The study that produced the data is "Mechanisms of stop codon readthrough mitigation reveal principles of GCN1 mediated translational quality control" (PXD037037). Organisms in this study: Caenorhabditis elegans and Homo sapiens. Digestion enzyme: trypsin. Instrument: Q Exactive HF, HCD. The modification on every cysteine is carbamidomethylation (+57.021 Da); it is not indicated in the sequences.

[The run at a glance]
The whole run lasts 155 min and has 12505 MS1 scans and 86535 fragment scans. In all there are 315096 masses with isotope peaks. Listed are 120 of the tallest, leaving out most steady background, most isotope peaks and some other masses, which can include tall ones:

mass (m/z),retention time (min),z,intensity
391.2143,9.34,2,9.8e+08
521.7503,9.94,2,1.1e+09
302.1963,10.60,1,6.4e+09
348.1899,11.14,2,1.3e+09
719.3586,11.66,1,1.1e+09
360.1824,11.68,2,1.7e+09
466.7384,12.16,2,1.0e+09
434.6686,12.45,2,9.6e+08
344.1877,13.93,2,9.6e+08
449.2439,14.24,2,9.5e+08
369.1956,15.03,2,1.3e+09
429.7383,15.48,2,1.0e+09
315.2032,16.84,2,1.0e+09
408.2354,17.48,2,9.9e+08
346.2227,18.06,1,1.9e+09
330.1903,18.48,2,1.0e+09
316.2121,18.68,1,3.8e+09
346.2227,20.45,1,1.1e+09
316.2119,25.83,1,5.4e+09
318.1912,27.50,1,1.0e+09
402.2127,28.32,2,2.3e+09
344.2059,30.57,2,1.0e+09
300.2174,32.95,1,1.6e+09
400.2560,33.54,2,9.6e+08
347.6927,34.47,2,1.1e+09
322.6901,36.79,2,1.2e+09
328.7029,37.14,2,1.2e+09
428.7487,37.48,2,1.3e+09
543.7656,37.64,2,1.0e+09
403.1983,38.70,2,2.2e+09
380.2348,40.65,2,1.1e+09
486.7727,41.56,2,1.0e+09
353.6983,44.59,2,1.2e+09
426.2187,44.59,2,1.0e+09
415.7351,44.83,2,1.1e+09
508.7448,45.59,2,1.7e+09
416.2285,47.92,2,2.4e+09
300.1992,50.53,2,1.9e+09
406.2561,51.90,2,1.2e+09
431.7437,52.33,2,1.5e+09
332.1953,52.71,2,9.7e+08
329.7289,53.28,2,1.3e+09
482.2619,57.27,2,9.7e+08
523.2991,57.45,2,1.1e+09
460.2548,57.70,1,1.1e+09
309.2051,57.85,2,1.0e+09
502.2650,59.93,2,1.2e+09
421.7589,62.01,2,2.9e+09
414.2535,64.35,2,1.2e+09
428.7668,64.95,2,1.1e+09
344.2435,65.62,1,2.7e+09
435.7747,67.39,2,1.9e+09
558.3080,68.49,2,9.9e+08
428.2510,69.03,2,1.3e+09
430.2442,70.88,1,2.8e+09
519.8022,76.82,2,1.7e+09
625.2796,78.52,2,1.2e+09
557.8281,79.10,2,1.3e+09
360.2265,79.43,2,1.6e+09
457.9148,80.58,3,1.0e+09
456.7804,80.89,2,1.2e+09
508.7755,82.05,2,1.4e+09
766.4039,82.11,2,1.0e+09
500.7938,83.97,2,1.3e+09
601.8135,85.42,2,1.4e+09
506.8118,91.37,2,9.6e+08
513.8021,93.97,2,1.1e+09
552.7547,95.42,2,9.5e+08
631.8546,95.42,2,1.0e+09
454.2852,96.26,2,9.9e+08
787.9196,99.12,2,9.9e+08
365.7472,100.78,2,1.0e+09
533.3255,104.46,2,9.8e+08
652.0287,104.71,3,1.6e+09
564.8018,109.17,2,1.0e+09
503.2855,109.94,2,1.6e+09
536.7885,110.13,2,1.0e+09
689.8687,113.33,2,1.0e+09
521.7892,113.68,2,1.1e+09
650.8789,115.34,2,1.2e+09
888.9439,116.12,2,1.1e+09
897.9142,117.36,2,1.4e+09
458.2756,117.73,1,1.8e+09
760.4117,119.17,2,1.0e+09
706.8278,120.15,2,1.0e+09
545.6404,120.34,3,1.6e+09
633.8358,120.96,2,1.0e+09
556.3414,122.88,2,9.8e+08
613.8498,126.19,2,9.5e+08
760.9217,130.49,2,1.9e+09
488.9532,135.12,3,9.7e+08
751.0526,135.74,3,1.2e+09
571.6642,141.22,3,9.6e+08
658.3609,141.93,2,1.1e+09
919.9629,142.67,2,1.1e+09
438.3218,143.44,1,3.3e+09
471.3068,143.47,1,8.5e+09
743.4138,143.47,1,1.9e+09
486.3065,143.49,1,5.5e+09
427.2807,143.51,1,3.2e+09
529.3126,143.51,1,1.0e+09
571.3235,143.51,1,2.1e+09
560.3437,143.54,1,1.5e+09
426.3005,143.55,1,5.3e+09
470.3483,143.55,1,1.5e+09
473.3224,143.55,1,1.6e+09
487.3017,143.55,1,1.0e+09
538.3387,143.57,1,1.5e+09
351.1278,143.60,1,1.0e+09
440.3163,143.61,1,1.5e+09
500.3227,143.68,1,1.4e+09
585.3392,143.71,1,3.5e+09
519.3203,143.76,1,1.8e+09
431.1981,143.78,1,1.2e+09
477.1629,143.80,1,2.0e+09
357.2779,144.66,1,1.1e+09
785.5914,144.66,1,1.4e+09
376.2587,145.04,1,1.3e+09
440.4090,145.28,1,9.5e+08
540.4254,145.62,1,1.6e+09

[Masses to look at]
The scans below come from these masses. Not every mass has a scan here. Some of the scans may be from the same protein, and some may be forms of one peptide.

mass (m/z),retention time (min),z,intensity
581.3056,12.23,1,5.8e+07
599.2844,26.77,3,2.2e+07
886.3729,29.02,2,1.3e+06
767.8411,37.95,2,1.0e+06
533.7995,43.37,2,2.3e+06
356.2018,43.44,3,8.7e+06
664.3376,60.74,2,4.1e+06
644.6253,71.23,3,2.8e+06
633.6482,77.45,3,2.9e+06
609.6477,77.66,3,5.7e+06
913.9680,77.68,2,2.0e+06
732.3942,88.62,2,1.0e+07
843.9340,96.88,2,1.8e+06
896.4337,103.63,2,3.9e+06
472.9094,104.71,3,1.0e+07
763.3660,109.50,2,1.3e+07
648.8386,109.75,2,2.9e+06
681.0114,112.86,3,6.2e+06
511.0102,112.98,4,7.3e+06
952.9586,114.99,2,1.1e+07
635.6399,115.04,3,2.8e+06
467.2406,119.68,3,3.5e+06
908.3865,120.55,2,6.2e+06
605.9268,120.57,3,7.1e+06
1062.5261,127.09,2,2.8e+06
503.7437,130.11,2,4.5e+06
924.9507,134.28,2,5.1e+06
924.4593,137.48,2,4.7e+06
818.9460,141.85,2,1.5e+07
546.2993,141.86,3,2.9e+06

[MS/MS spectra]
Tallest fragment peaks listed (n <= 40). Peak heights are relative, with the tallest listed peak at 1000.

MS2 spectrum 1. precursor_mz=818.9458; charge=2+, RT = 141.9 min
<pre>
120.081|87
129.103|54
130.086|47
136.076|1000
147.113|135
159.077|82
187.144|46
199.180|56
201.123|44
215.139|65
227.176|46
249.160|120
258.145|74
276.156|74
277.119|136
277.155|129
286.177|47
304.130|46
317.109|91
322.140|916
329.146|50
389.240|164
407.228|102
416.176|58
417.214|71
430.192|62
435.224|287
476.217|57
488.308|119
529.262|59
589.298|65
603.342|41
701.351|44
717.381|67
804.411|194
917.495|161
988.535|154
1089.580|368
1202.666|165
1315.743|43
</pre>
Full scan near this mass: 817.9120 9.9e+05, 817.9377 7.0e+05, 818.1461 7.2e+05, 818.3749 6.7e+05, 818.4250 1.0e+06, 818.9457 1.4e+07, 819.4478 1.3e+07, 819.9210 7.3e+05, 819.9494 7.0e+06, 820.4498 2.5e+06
Ion assignments: y1+ +K = 147.113, y2+ +E = 276.156, y3+ +L = 389.240, y4+ +V = 488.308, y6+ +ND = 717.381, y7+ +S = 804.411, y8+ +L = 917.495, y9+ +A = 988.535, y10+ +T = 1089.580, y11+ +I = 1202.666, y12+ +L = 1315.743, b2+ +SA = 159.077, b3+ +Y = 322.140, b4+ +L = 435.224, y1-H2O+ = 129.103, y1-NH3+ = 130.086, y2-H2O+ = 258.145, b3-H2O+ = 304.130, b4-H2O+ = 417.214, a4+ = 407.228, int IT-CO = 187.144, int LI-CO = 199.180, int LS = 201.123, int IT = 215.139, int LI = 227.176, int YL-CO = 249.160, int YL = 277.155, int ITA = 286.177, int SND = 317.109, int NDV = 329.146, int SNDV = 416.176, int LSND = 430.192, Imm-Y = 136.076
Assignment: SAYLITALSNDVLEK, probability 0.99

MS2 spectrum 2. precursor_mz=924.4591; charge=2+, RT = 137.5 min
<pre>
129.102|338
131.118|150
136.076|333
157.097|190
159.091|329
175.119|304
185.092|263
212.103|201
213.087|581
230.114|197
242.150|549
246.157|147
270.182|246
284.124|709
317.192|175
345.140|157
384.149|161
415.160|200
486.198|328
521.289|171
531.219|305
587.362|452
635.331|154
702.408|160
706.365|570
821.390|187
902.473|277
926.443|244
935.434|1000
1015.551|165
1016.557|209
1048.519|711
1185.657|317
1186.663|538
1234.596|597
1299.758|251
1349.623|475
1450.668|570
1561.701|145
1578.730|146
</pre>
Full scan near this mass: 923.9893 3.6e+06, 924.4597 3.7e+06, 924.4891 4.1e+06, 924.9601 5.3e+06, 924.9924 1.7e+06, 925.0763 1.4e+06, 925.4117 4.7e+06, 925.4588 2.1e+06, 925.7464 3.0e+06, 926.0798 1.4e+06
Ion assignments: y1+ +R = 175.119, y2+ +A = 246.157, y3+ +A = 317.192, y5+ +GF = 521.289, y6+ +N = 635.331, y7+ +A = 706.365, y8+ +D = 821.390, y9+ +N = 935.434, y10+ +I = 1048.519, y11+ +W = 1234.596, y12+ +D = 1349.623, y13+ +T = 1450.668, y14+ +Q = 1578.730, b2+ +GV = 157.097, b3+ +I = 270.182, y14-NH3+ = 1561.701, a2+ = 129.102, int QT-H2O = 212.103, int QT = 230.114, int IQ = 242.150, int QTD = 345.140, int NDAN = 415.160, int QTDW = 531.219, Imm-W = 159.091
Assignment: GVIQTDWINDANGFAAR, probability 0.99

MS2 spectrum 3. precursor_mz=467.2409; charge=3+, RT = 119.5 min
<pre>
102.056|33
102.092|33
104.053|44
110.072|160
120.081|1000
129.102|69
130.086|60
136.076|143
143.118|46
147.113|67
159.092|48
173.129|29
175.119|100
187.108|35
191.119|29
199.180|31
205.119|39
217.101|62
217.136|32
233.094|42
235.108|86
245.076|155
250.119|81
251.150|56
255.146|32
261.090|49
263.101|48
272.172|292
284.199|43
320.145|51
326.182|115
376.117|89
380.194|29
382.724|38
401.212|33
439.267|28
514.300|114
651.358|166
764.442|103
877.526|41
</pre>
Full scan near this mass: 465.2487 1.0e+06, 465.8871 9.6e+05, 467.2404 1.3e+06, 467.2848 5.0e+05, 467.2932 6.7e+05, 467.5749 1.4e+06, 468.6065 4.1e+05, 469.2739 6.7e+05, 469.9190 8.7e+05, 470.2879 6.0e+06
Ion assignments: y1+ +R = 175.119, y2+ +P = 272.172, y3+ +E = 401.212, y4+ +L = 514.300, y5+ +H = 651.358, y5++ = 326.182, y6+ +L = 764.442, y6++ = 382.724, y7+ +L = 877.526, y7++ = 439.267, b2+ +FD = 263.101, y2-NH3+ = 255.146, a2+ = 235.108, int EM-CO = 233.094, int DE = 245.076, int LH = 251.150, int EM = 261.090, int DEM = 376.117, int HLE = 380.194, Imm-E = 102.056, Imm-M = 104.053, Imm-H = 110.072, Imm-F = 120.081
Assignment: FDEMLLHLEPR, probability 0.99

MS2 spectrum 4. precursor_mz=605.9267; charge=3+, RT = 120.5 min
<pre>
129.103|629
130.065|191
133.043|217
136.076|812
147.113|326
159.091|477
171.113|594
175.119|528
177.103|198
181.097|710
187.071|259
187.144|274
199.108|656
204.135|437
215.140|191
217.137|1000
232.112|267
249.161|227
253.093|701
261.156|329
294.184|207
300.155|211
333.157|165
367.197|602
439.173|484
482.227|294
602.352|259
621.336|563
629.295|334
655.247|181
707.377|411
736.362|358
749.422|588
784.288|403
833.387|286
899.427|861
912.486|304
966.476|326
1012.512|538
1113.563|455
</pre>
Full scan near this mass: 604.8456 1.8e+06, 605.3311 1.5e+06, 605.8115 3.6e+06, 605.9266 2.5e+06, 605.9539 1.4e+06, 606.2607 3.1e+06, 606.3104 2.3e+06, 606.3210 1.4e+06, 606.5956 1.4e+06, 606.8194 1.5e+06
Ion assignments: y1+ +K = 147.113, y2+ +G = 204.135, y3+ +Y = 367.197, y4+ +D = 482.227, y5+ +F = 629.295, y7+ +GF = 833.387, b2+ +DH = 253.093, b3+ +W = 439.173, b5+ +SE = 655.247, b6+ +E = 784.288, y1-H2O+ = 129.103, int QGF = 333.157, Imm-Y = 136.076, Imm-W = 159.091
Assignment: DHWSEEAQGFFDYGK, probability 0.99

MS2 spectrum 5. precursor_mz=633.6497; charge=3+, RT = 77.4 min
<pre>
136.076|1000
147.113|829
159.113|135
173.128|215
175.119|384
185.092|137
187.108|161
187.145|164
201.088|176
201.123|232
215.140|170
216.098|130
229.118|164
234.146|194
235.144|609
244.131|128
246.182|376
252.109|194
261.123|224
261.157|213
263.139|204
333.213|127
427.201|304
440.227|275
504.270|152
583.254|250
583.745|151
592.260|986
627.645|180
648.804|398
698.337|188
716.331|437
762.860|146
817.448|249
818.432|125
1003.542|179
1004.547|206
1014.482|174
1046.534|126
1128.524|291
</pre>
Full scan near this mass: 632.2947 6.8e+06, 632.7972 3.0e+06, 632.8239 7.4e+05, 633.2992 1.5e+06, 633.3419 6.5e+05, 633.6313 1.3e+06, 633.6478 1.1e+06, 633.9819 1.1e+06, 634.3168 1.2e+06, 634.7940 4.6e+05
Ion assignments: y1+ +K = 147.113, y2+ +V = 246.182, y4+ +EE = 504.270, y9+ = 1046.534, b4+ = 440.227, b6+ +FE = 716.331, b7++ +H = 427.201, b10++ +TND = 592.260, b11++ +L = 648.804, b12++ +V = 698.337, b13++ +E = 762.860, b10-H2O++ = 583.254, b10-NH3++ = 583.745, parent-H2O+++ = 627.645, int DL-CO = 201.123, int TN = 216.098, int DL = 229.118
Assignment: RPADFEHTNDLVEEVK, probability 0.99

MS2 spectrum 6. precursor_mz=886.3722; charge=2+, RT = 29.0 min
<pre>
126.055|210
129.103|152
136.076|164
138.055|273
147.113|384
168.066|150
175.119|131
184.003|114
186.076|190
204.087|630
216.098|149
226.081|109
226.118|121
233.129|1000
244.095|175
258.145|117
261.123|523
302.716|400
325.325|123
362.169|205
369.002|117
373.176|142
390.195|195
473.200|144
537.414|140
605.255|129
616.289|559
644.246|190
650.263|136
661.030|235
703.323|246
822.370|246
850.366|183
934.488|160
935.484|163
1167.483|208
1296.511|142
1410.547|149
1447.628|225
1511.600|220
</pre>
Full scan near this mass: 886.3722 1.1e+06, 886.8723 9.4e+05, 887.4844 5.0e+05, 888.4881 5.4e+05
Ion assignments: y1+ +K = 147.113, y3+ +NE = 390.195, y5+ +PE = 616.289, y6+ +S = 703.323, y7+ +M(ox) = 850.366, y10+ +STE = 1167.483, y11+ +E = 1296.511, y12+ +N = 1410.547, y13+ +T = 1511.600, b2+ +PY = 261.123, b3+ +T = 362.169, b5+ +NE = 605.255, y1-H2O+ = 129.103, y2-H2O+ = 258.145, y3-NH3+ = 373.176, a2+ = 233.129, int TN = 216.098, Imm-Y = 136.076
Assignment: PYTNESTEM(ox)SPENEK, probability 0.99

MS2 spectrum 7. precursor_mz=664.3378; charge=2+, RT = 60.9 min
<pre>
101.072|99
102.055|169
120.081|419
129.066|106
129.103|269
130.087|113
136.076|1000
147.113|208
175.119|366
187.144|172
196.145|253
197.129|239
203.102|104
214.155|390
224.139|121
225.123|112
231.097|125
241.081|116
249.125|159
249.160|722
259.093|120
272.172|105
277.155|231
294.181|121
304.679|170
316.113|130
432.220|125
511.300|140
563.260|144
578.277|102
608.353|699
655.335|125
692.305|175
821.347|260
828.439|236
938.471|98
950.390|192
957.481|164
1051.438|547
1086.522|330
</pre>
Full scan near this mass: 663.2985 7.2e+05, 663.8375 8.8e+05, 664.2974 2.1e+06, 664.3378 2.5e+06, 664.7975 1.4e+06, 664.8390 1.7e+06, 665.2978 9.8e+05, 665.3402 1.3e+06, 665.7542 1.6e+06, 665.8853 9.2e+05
Ion assignments: y1+ +R = 175.119, y2+ +P = 272.172, y5+ +PAA = 511.300, y6+ +P = 608.353, y6++ = 304.679, y8+ +GY = 828.439, y9+ +E = 957.481, y10+ +E = 1086.522, b2-H2O+ = 224.139, b2-NH3+ = 225.123, a1+ = 101.072, a2+ = 214.155, parent-H2O++ = 655.335, int EE-CO = 231.097, int EE-H2O = 241.081, int EE = 259.093, int EEG = 316.113, Imm-E = 102.055, Imm-Y = 136.076
Assignment: QIEEGYPPAAPR, probability 0.99
Probably co-isolated: YLTEEEMAADR, charge 2, m/z 664.30; its peaks: b2+ = 277.155, y4+ = 432.220, y5+ = 563.260, y6+ = 692.305, y7+ = 821.347, y8+ = 950.390, y9+ = 1051.438

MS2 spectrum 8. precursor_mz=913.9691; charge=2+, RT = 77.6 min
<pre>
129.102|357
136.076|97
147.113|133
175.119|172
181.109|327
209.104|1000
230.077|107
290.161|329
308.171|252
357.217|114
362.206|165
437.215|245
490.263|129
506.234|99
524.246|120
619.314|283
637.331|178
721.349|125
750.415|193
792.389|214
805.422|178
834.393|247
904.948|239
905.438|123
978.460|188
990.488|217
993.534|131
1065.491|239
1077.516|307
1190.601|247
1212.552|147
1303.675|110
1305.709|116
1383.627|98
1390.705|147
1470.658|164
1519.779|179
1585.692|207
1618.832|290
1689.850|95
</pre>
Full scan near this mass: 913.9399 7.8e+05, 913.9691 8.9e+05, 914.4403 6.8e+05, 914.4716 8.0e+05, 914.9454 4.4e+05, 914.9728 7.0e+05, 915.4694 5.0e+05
Ion assignments: y1+ +K = 147.113, y3+ +SQ = 362.206, y4+ +Q = 490.263, y5+ +E = 619.314, y7+ +SQ = 834.393, y9+ +GV = 990.488, y10+ +S = 1077.516, y11+ +L = 1190.601, y12+ +L = 1303.675, y13+ +S = 1390.705, y14+ +E = 1519.779, y15+ +V = 1618.832, y16+ +A = 1689.850, b2+ +HA = 209.104, b3+ +V = 308.171, b4+ +E = 437.215, b5+ +S = 524.246, b6+ +L = 637.331, b7+ +L = 750.415, b10+ +SGV = 993.534, y1-H2O+ = 129.102, b3-H2O+ = 290.161, b5-H2O+ = 506.234, a2+ = 181.109, parent-H2O++ = 904.948
Assignment: HAVESLLSGVSQEQSQK, probability 0.99

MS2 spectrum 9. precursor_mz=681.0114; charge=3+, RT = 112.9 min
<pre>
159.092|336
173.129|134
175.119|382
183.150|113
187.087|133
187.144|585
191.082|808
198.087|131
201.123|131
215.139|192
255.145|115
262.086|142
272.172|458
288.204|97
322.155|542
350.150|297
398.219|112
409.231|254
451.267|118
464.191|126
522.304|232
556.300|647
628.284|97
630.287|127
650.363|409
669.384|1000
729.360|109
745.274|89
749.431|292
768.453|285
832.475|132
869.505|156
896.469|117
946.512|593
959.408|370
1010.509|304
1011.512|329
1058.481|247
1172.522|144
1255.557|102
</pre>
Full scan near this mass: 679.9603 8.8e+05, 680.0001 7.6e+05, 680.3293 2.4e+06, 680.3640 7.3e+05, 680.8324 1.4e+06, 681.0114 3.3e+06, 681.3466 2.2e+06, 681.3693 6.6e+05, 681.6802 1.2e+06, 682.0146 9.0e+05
Ion assignments: y1+ +R = 175.119, y2+ +P = 272.172, y3+ +H = 409.231, y4+ +F = 556.300, y5+ +I = 669.384, y6+ +V = 768.453, y7+ +T = 869.505, b2+ +TL = 215.139, b5+ +YDH = 630.287, b6+ +V = 729.360, b8+ +DD = 959.408, b9+ +V = 1058.481, b10+ +N = 1172.522, y2-NH3+ = 255.145, b11-H2O+ = 1255.557, b11-H2O++ = 628.284, a2+ = 187.144, int TV-CO = 173.129, int TV = 201.123, int IFH = 398.219
Assignment: TLYDHVDDVNTVIFHPR, probability 0.99
Probably co-isolated: YWNM(ox)VQAYLR, charge 2, m/z 680.33; its peaks: y2+ = 288.204, b2+ = 350.150, y3+ = 451.267, b3+ = 464.191, y4+ = 522.304, y5+ = 650.363, y6+ = 749.431, y7+ = 896.469, y8+ = 1010.509

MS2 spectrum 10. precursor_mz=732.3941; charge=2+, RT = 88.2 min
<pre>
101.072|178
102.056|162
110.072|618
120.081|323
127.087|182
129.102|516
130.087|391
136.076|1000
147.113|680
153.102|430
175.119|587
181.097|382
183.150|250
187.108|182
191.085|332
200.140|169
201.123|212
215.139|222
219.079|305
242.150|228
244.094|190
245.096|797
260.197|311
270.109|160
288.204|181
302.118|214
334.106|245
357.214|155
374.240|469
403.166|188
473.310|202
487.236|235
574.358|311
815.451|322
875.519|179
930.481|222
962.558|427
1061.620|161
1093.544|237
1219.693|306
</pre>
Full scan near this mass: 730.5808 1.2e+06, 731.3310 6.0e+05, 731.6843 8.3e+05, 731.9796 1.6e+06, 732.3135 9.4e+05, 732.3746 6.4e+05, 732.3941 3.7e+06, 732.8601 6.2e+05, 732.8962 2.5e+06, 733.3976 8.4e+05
Ion assignments: y1+ +K = 147.113, y2+ +I = 260.197, y3+ +N = 374.240, y4+ +V = 473.310, y5+ +T = 574.358, y8+ +STI = 875.519, y9+ +S = 962.558, y10+ +V = 1061.620, y12+ +GT = 1219.693, b2+ +PM(ox) = 245.096, b3+ +G = 302.118, b4+ +T = 403.166, y1-H2O+ = 129.102, y1-NH3+ = 130.087, y3-NH3+ = 357.214, b2-CH4SO+ = 181.097
Assignment: PM(ox)GTVSSTITVNIK, probability 0.80 or P(ox)MGTVSSTITVNIK, probability 0.20
The peaks do not settle the modification site.

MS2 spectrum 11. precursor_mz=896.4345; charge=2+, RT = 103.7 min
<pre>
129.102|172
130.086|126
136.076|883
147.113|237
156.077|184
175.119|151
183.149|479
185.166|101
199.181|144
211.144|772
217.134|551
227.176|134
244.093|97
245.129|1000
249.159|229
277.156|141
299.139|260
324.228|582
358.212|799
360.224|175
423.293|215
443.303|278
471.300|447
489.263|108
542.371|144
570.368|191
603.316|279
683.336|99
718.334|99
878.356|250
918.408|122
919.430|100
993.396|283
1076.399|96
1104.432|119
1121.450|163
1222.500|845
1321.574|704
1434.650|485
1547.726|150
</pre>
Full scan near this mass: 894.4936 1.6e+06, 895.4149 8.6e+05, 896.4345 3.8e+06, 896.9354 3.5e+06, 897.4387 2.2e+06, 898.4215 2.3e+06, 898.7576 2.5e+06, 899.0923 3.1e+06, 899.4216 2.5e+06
Ion assignments: y1+ +K = 147.113, y3+ +NV = 360.224, y4+ +E = 489.263, y5+ +N = 603.316, y6+ +D = 718.334, y7+ +C = 878.356, y8+ +D = 993.396, y9+ +Q = 1121.450, y10+ +T = 1222.500, y11+ +V = 1321.574, y12+ +I = 1434.650, y13+ +I = 1547.726, b2+ +FP = 245.129, b3+ +I = 358.212, b4+ +I = 471.300, b5+ +V = 570.368, y1-H2O+ = 129.102, y1-NH3+ = 130.086, y9-NH3+ = 1104.432, a2+ = 217.134, a4+ = 443.303, a5+ = 542.371, int PI-CO = 183.149, int II-CO = 199.181, int PI = 211.144, int II = 227.176, int QD = 244.093, int PII = 324.228
Assignment: FPIIVTQDCDNENVK, probability 0.99

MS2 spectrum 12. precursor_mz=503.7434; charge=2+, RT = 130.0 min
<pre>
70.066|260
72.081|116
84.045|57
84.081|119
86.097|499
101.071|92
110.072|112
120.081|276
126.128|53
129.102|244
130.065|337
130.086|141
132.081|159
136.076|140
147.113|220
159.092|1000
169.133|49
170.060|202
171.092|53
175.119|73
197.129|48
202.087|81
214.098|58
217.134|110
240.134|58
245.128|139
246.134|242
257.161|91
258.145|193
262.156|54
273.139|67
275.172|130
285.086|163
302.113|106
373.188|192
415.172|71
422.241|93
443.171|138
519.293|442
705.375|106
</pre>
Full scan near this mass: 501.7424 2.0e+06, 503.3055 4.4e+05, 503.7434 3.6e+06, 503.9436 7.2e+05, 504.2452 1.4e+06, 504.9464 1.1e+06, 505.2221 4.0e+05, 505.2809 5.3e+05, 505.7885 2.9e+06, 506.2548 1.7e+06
Ion assignments: y1+ +K = 147.113, y2+ +Q = 275.172, y3+ +F = 422.241, y4+ +P = 519.293, y5+ +W = 705.375, b2+ +WD = 302.113, y1-H2O+ = 129.102, y1-NH3+ = 130.086, y2-H2O+ = 257.161, y2-NH3+ = 258.145, int PF-CO = 217.134, int PF = 245.128, int PFQ = 373.188, Imm-P = 70.066, Imm-Q-NH3 = 84.045, Imm-K-NH3 = 84.081, Imm-Q = 101.071, Imm-F = 120.081, Imm-W = 159.092
Assignment: WDWPFQK, probability 0.99

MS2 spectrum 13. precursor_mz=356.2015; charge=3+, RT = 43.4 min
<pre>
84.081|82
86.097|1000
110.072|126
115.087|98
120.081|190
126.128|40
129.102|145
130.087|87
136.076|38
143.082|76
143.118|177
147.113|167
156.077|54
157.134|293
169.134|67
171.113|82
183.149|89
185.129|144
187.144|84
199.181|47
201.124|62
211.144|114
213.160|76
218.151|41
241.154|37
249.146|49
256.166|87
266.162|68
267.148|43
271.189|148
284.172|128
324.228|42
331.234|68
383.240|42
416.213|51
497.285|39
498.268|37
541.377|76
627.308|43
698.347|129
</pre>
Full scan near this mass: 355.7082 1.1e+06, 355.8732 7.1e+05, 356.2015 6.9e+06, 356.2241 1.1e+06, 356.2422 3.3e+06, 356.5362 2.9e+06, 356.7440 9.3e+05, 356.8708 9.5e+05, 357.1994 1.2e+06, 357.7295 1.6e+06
Ion assignments: y1+ +K = 147.113, y2+ +H = 284.172, y3+ +V = 383.240, y4+ +D = 498.268, y5+ +E = 627.308, y6+ +A = 698.347, b2+ +IA = 185.129, b3+ +A = 256.166, y1-H2O+ = 129.102, y1-NH3+ = 130.087, y2-H2O+ = 266.162, y2-NH3+ = 267.148, a2+ = 157.134, int AA-CO = 115.087, int AA = 143.082, Imm-K-NH3 = 84.081, Imm-L/I = 86.097, Imm-H = 110.072
Assignment: IAALAEDVHK, probability 0.99

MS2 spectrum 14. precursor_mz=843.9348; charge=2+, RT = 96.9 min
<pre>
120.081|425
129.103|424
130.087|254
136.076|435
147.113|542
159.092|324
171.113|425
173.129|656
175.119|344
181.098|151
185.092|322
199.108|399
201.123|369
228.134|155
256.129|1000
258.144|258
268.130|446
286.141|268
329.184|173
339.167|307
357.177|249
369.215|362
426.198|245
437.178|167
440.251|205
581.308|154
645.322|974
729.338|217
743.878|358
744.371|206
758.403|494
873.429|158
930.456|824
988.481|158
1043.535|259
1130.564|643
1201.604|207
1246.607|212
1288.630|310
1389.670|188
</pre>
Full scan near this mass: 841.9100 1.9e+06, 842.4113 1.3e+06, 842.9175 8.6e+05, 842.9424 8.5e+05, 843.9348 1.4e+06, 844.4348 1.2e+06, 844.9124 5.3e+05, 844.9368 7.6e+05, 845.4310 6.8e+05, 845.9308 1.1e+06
Ion assignments: y1+ +K = 147.113, y6+ = 645.322, y7+ +L = 758.403, y8+ +D = 873.429, y9+ +G = 930.456, y10+ +L = 1043.535, y11+ +S = 1130.564, y12+ +A = 1201.604, y13+ +S = 1288.630, y14+ +T = 1389.670, y15++ +P = 743.878, b2+ +SI = 201.123, y1-H2O+ = 129.103, y1-NH3+ = 130.087, y2-H2O+ = 258.144, y3-H2O+ = 329.184, a2+ = 173.129, int LG = 171.113, int PT-H2O = 181.098, int PT = 199.108, int PTS-H2O = 268.130, int PTS = 286.141, int PTSA = 357.177
Assignment: SIPTSASLGDLPNSAEK, probability 0.99

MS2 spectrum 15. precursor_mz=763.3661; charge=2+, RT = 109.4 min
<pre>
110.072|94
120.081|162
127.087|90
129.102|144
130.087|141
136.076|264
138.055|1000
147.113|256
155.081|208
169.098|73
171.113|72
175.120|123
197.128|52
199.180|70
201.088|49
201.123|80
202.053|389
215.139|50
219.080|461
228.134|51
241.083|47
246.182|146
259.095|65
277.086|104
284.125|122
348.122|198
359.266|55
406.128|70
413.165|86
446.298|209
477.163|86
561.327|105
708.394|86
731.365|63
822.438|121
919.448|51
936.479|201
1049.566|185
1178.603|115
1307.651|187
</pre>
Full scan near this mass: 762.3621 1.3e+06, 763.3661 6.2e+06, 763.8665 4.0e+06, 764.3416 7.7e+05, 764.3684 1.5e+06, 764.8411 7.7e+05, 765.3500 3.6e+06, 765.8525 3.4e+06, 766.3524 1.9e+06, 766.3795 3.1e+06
Ion assignments: y1+ +K = 147.113, y2+ +V = 246.182, y3+ +L = 359.266, y4+ +S = 446.298, y5+ +D = 561.327, y6+ +F = 708.394, y7+ +N = 822.438, y8+ +N = 936.479, y9+ +L = 1049.566, y10+ +E = 1178.603, y11+ +E = 1307.651, b2+ +AM(ox) = 219.080, b3+ +E = 348.122, b4+ +E = 477.163, y1-H2O+ = 129.102, y1-NH3+ = 130.087, y8-NH3+ = 919.448, b2-CH4SO+ = 155.081, b3-CH4SO+ = 284.125, b4-CH4SO+ = 413.165, parent-CH4SO++ = 731.365, int SL = 201.123, int LN = 228.134, int M(ox)E = 277.086, int M(ox)EE = 406.128, Imm-F = 120.081
Assignment: AM(ox)EELNNFDSLVK, probability 0.99

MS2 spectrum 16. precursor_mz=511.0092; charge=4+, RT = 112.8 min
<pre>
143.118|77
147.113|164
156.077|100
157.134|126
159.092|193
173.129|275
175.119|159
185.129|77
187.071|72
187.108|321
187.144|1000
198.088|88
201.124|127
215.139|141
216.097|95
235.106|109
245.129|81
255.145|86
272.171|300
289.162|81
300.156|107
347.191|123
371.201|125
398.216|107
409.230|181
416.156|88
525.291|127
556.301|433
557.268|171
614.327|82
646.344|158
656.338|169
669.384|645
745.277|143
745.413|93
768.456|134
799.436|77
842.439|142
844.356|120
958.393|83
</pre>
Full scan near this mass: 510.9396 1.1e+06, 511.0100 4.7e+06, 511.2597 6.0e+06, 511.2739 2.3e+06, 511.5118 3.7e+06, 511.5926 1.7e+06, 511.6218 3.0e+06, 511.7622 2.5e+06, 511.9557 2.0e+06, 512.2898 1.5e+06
The same neutral mass as scan 9, at another charge and at about the same time. Recurring here: that scan's b2+, y1+, y2+, y3+, y4+, y5+ and y6+.
Ion assignments: y1+ +R = 175.119, y2+ +P = 272.171, y3+ +H = 409.230, y4+ +F = 556.301, y5+ +I = 669.384, y6+ +V = 768.456, b2+ +TL = 215.139, y2-NH3+ = 255.145, a2+ = 187.144, int TV-CO = 173.129, int NT-H2O = 198.088, int TV = 201.124, int NT = 216.097, int IFH = 398.216, int YDH = 416.156
Assignment: TLYDHVDDVNTVIFHPR, probability 0.90

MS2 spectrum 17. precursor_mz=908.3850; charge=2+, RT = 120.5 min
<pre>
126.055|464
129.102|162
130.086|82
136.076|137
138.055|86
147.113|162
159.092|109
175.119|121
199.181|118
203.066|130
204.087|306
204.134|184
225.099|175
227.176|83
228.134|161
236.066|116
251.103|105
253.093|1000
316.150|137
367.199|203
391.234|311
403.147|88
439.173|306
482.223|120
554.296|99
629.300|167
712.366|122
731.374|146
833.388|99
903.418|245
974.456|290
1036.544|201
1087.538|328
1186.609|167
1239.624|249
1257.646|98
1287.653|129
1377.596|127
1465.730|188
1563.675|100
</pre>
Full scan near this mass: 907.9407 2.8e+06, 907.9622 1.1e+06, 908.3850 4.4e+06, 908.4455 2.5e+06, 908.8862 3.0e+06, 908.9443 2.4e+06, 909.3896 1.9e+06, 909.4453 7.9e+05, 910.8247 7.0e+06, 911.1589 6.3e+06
The same neutral mass as scan 4, in a different charge state and at about the same time. Shared peaks include scan 4's b2+, b3+, y1+, y2+, y3+, y4+, y5+ and y7+.
Ion assignments: y1+ +K = 147.113, y2+ +G = 204.134, y3+ +Y = 367.199, y4+ +D = 482.223, y5+ +F = 629.300, y7+ +GF = 833.388, y12+ = 1377.596, y13+ +W = 1563.675, b2+ +DH = 253.093, b3+ +W = 439.173, y1-H2O+ = 129.102, y1-NH3+ = 130.086, a2+ = 225.099, Imm-Y = 136.076, Imm-W = 159.092
Assignment: DHWSEEAQGFFDYGK, probability 0.99

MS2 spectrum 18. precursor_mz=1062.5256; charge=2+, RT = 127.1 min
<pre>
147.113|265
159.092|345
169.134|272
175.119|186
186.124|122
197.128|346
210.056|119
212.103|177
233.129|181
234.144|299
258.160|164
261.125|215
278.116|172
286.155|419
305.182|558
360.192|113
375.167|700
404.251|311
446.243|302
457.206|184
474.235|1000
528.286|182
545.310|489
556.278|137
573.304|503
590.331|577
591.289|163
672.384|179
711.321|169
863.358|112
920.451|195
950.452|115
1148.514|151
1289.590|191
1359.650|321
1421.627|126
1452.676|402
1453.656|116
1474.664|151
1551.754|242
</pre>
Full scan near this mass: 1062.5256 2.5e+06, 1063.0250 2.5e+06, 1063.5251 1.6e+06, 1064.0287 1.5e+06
Ion assignments: y1+ +K = 147.113, y2+ +S = 234.144, y3+ +A = 305.182, y4+ +V = 404.251, y5+ +W = 590.331, y12+ = 1452.676, y13+ +V = 1551.754, b2+ +VP = 197.128, b3+ +Y = 360.192, b4+ +N = 474.235, b5+ +V = 573.304, b12+ = 1421.627, b4-NH3+ = 457.206, b5-NH3+ = 556.278, a2+ = 169.134, a4+ = 446.243, a5+ = 545.310, int PY-CO = 233.129, int WV-CO = 258.160, int PY = 261.125, int YN = 278.116, int WV = 286.155, int PYN = 375.167, Imm-W = 159.092
Assignment: VPYNVVYDQDNNIWVASK, probability 0.99

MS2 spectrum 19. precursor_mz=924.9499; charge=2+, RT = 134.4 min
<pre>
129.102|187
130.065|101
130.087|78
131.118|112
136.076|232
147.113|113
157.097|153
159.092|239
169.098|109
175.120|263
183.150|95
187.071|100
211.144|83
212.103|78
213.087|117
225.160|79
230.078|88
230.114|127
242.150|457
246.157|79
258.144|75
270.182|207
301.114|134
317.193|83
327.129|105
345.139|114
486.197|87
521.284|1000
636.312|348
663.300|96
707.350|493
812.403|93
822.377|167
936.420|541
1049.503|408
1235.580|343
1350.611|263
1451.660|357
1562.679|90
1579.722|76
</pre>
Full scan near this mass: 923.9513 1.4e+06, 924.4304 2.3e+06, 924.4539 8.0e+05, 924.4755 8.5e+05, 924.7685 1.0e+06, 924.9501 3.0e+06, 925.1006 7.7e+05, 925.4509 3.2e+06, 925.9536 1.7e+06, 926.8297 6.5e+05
Relative to scan 2, the neutral mass is about 0.98 Da heavier. Recurring here: that scan's b2+, b3+, y1+, y2+, y3+ and y5+. Shifted by that mass: scan 2's y6+ to 636.312, y7+ to 707.350, y8+ to 822.377, y9+ to 936.420, y10+ to 1049.503.
Ion assignments: y1+ +R = 175.120, y2+ +A = 246.157, y3+ +A = 317.193, y5+ +GF = 521.284, y6+ +N(deam) = 636.312, y7+ +A = 707.350, y8+ +D = 822.377, y9+ +N = 936.420, y10+ +I = 1049.503, y11+ +W = 1235.580, y12+ +D = 1350.611, y13+ +T = 1451.660, y14+ +Q = 1579.722, b2+ +GV = 157.097, b3+ +I = 270.182, y14-NH3+ = 1562.679, a2+ = 129.102, int DA = 187.071, int QT-H2O = 212.103, int ND = 230.078, int QT = 230.114, int IQ = 242.150, int NDA = 301.114, int QTD-H2O = 327.129, int QTD = 345.139, Imm-W = 159.092
Assignment: GVIQTDWINDAN(deam)GFAAR, probability 0.99

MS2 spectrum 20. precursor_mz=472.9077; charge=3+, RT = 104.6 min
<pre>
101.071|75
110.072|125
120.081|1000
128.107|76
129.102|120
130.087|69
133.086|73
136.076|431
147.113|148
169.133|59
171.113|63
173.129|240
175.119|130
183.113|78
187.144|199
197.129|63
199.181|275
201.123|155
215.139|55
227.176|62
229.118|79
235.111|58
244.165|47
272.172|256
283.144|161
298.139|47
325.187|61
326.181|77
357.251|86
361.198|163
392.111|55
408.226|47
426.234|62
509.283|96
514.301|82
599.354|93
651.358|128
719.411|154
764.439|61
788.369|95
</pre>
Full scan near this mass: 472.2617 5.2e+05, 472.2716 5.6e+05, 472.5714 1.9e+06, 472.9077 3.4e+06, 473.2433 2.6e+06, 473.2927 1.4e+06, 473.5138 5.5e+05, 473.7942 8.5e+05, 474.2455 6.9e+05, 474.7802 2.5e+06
Ion assignments: y1+ +R = 175.119, y2+ +P = 272.172, y4+ +LE = 514.301, y5+ +H = 651.358, y5++ = 326.181, y6+ +L = 764.439, a2+ = 235.111, int DEM(ox) = 392.111, Imm-H = 110.072, Imm-F = 120.081
Assignment: FDEM(ox)LLHLEPR at M+1, probability 0.99

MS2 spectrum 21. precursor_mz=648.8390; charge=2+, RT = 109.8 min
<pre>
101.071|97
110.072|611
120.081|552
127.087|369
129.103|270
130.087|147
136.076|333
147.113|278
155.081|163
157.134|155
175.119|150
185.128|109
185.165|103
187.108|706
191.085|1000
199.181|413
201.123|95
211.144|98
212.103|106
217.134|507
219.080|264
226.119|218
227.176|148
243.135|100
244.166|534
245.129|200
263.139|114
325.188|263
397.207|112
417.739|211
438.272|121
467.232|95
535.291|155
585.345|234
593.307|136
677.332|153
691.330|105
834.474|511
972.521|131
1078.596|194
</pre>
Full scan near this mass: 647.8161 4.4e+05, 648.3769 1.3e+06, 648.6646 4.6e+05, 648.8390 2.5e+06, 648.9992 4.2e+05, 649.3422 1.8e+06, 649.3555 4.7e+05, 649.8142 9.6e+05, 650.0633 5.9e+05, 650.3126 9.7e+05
Ion assignments: y1+ +K = 147.113, y3+ +SY = 397.207, y7+ = 834.474, y7++ = 417.739, y9+ +PF = 1078.596, b2+ +M(ox)A = 219.080, y1-H2O+ = 129.103, y1-NH3+ = 130.087, b2-CH4SO+ = 155.081, a2+ = 191.085, int PQV = 325.188, int PQVI = 438.272, Imm-Q = 101.071, Imm-F = 120.081, Imm-Y = 136.076
Assignment: M(ox)APFPQVISYK, probability 0.90

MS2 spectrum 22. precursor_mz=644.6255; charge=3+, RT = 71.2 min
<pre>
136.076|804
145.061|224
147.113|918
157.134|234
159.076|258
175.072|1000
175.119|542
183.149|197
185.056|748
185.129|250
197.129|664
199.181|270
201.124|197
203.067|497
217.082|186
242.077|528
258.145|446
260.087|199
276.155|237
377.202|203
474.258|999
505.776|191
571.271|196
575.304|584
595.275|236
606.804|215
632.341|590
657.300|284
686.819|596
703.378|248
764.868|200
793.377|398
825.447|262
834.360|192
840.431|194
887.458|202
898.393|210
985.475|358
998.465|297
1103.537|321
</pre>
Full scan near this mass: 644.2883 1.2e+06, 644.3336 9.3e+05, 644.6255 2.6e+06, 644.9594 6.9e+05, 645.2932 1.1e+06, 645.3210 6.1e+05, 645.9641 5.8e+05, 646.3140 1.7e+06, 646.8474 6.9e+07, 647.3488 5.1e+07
Ion assignments: y1+ +K = 147.113, y2+ +E = 276.155, y3+ +T = 377.202, y4+ +P = 474.258, y5+ +T = 575.304, y7+ +HI = 825.447, y8+ +C = 985.475, y10++ +NL = 606.804, y11++ +C = 686.819, y13++ +GV = 764.868, y14++ +G = 793.377, b2+ +DS = 203.067, b3+ +G = 260.087, y2-H2O+ = 258.145, b2-H2O+ = 185.056, b3-H2O+ = 242.077, a2+ = 175.072, int SG = 145.061
Assignment: DSGSGGVCNLCHITPTEK, probability 0.99

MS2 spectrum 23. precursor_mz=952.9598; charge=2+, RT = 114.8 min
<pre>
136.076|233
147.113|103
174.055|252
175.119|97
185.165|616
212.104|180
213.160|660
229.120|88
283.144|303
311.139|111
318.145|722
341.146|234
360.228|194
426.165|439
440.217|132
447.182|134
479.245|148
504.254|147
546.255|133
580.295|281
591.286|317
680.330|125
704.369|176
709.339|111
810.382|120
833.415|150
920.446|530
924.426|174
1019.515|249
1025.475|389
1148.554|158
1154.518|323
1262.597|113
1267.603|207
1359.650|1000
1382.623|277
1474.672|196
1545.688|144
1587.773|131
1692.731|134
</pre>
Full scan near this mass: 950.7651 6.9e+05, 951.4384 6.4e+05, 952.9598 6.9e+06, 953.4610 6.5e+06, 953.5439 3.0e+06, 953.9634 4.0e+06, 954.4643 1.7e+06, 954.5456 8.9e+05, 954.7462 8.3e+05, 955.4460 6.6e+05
Ion assignments: y1+ +K = 147.113, y5+ = 479.245, y6+ +T = 580.295, y7+ +E = 709.339, y8+ +T = 810.382, y9+ +N = 924.426, y10+ +T = 1025.475, y11+ +E = 1154.518, y12+ +L = 1267.603, y13+ +D = 1382.623, y14+ +Y = 1545.688, b2+ +LV = 213.160, b3+ +F = 360.228, a2+ = 185.165, int DL = 229.120, int FY-CO = 283.144, int FY = 311.139, int FYD = 426.165, Imm-Y = 136.076
Assignment: LVFYDLETNTETGSTSK, probability 0.99

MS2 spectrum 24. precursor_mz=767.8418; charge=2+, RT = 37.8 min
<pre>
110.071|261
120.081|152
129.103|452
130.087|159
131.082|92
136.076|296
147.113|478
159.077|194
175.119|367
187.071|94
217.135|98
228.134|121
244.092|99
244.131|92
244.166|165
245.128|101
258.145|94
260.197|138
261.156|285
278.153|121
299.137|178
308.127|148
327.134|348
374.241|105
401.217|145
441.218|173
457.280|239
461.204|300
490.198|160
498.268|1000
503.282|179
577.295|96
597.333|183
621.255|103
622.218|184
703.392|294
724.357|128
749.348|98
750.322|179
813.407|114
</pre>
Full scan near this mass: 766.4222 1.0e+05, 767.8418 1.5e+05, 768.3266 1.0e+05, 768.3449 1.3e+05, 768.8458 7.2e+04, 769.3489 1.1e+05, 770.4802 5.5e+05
Ion assignments: y1+ +R = 175.119, y3+ +PE = 401.217, y4+ +P = 498.268, y5+ +V = 597.333, y7+ +TD = 813.407, b2+ +SA = 159.077, b4-H2O+ = 299.137, a2+ = 131.082
Assignment: SATGEEM(ox)TDVPPER, probability 0.90

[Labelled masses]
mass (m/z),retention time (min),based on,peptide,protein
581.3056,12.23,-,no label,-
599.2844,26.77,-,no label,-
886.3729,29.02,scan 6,PYTNESTEM(ox)SPENEK,US6 (Q9GYP5)
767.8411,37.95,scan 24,SATGEEM(ox)TDVPPER,Major facilitator superfamily (MFS) profile domain-containing protein (Q9U2R3)
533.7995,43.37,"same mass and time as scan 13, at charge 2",IAALAEDVHK,gly-13
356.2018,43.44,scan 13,IAALAEDVHK,gly-13
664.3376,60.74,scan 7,QIEEGYPPAAPR,US6 (Q9GYP5)
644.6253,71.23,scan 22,DSGSGGVCNLCHITPTEK,pbs-5
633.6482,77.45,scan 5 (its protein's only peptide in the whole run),RPADFEHTNDLVEEVK,ech-2 (rests on one peptide)
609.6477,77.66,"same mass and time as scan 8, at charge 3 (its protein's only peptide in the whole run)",HAVESLLSGVSQEQSQK,dhs-1 (rests on one peptide)
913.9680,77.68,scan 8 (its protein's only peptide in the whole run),HAVESLLSGVSQEQSQK,dhs-1 (rests on one peptide)
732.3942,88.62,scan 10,PM(ox)GTVSSTITVNIK (site uncertain),dod-19
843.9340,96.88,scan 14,SIPTSASLGDLPNSAEK,rbg-2
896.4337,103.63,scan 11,FPIIVTQDCDNENVK,gly-13
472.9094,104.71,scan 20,FDEM(ox)LLHLEPR at M+1,C45G9.5
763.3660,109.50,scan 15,AM(ox)EELNNFDSLVK,mogs-1
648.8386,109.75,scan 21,M(ox)APFPQVISYK,C45G9.5
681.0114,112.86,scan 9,TLYDHVDDVNTVIFHPR,cpf-1
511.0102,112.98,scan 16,TLYDHVDDVNTVIFHPR,cpf-1
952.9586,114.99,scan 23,LVFYDLETNTETGSTSK,C45G9.5
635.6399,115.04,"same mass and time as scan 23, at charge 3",LVFYDLETNTETGSTSK,C45G9.5
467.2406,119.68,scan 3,FDEMLLHLEPR,C45G9.5
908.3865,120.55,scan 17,DHWSEEAQGFFDYGK,mogs-1
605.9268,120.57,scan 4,DHWSEEAQGFFDYGK,mogs-1
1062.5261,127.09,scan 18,VPYNVVYDQDNNIWVASK,C45G9.5
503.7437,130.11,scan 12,WDWPFQK,hsp-12.3
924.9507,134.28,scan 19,GVIQTDWINDAN(deam)GFAAR,mogs-1
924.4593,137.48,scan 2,GVIQTDWINDANGFAAR,mogs-1
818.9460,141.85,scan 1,SAYLITALSNDVLEK,dod-19
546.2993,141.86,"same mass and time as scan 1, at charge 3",SAYLITALSNDVLEK,dod-19

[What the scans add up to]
- Scans 1 and 10: 2 peptides of IgGFc_binding domain-containing protein (dod-19, O61874). These scans cover residues 92-106 and 256-269 of its 406 residues.
- Scans 2, 4, 15, 17 and 19: 3 peptides of Mannosyl-oligosaccharide glucosidase (mogs-1, Q19426). These scans cover residues 160-176 and 581-608 of its 796 residues.
- Scans 3, 18, 20, 21 and 23: 4 peptides of Uncharacterized protein C45G9.5 (C45G9.5, Q09278). These scans cover residues 14-24, 28-45, 69-79 and 192-208 of its 316 residues.
- Scans 6 and 7: 2 peptides of US6 (CELE_F46C8.3, Q9GYP5). These scans cover residues 89-100 and 148-162 of its 201 residues.
- Scans 11 and 13: 2 peptides of Putative alpha-1,3-mannosyl-glycoprotein 2-beta-N-acetylglucosaminyltransferase (gly-13, Q11068). These scans cover residues 57-66 and 123-137 of its 449 residues.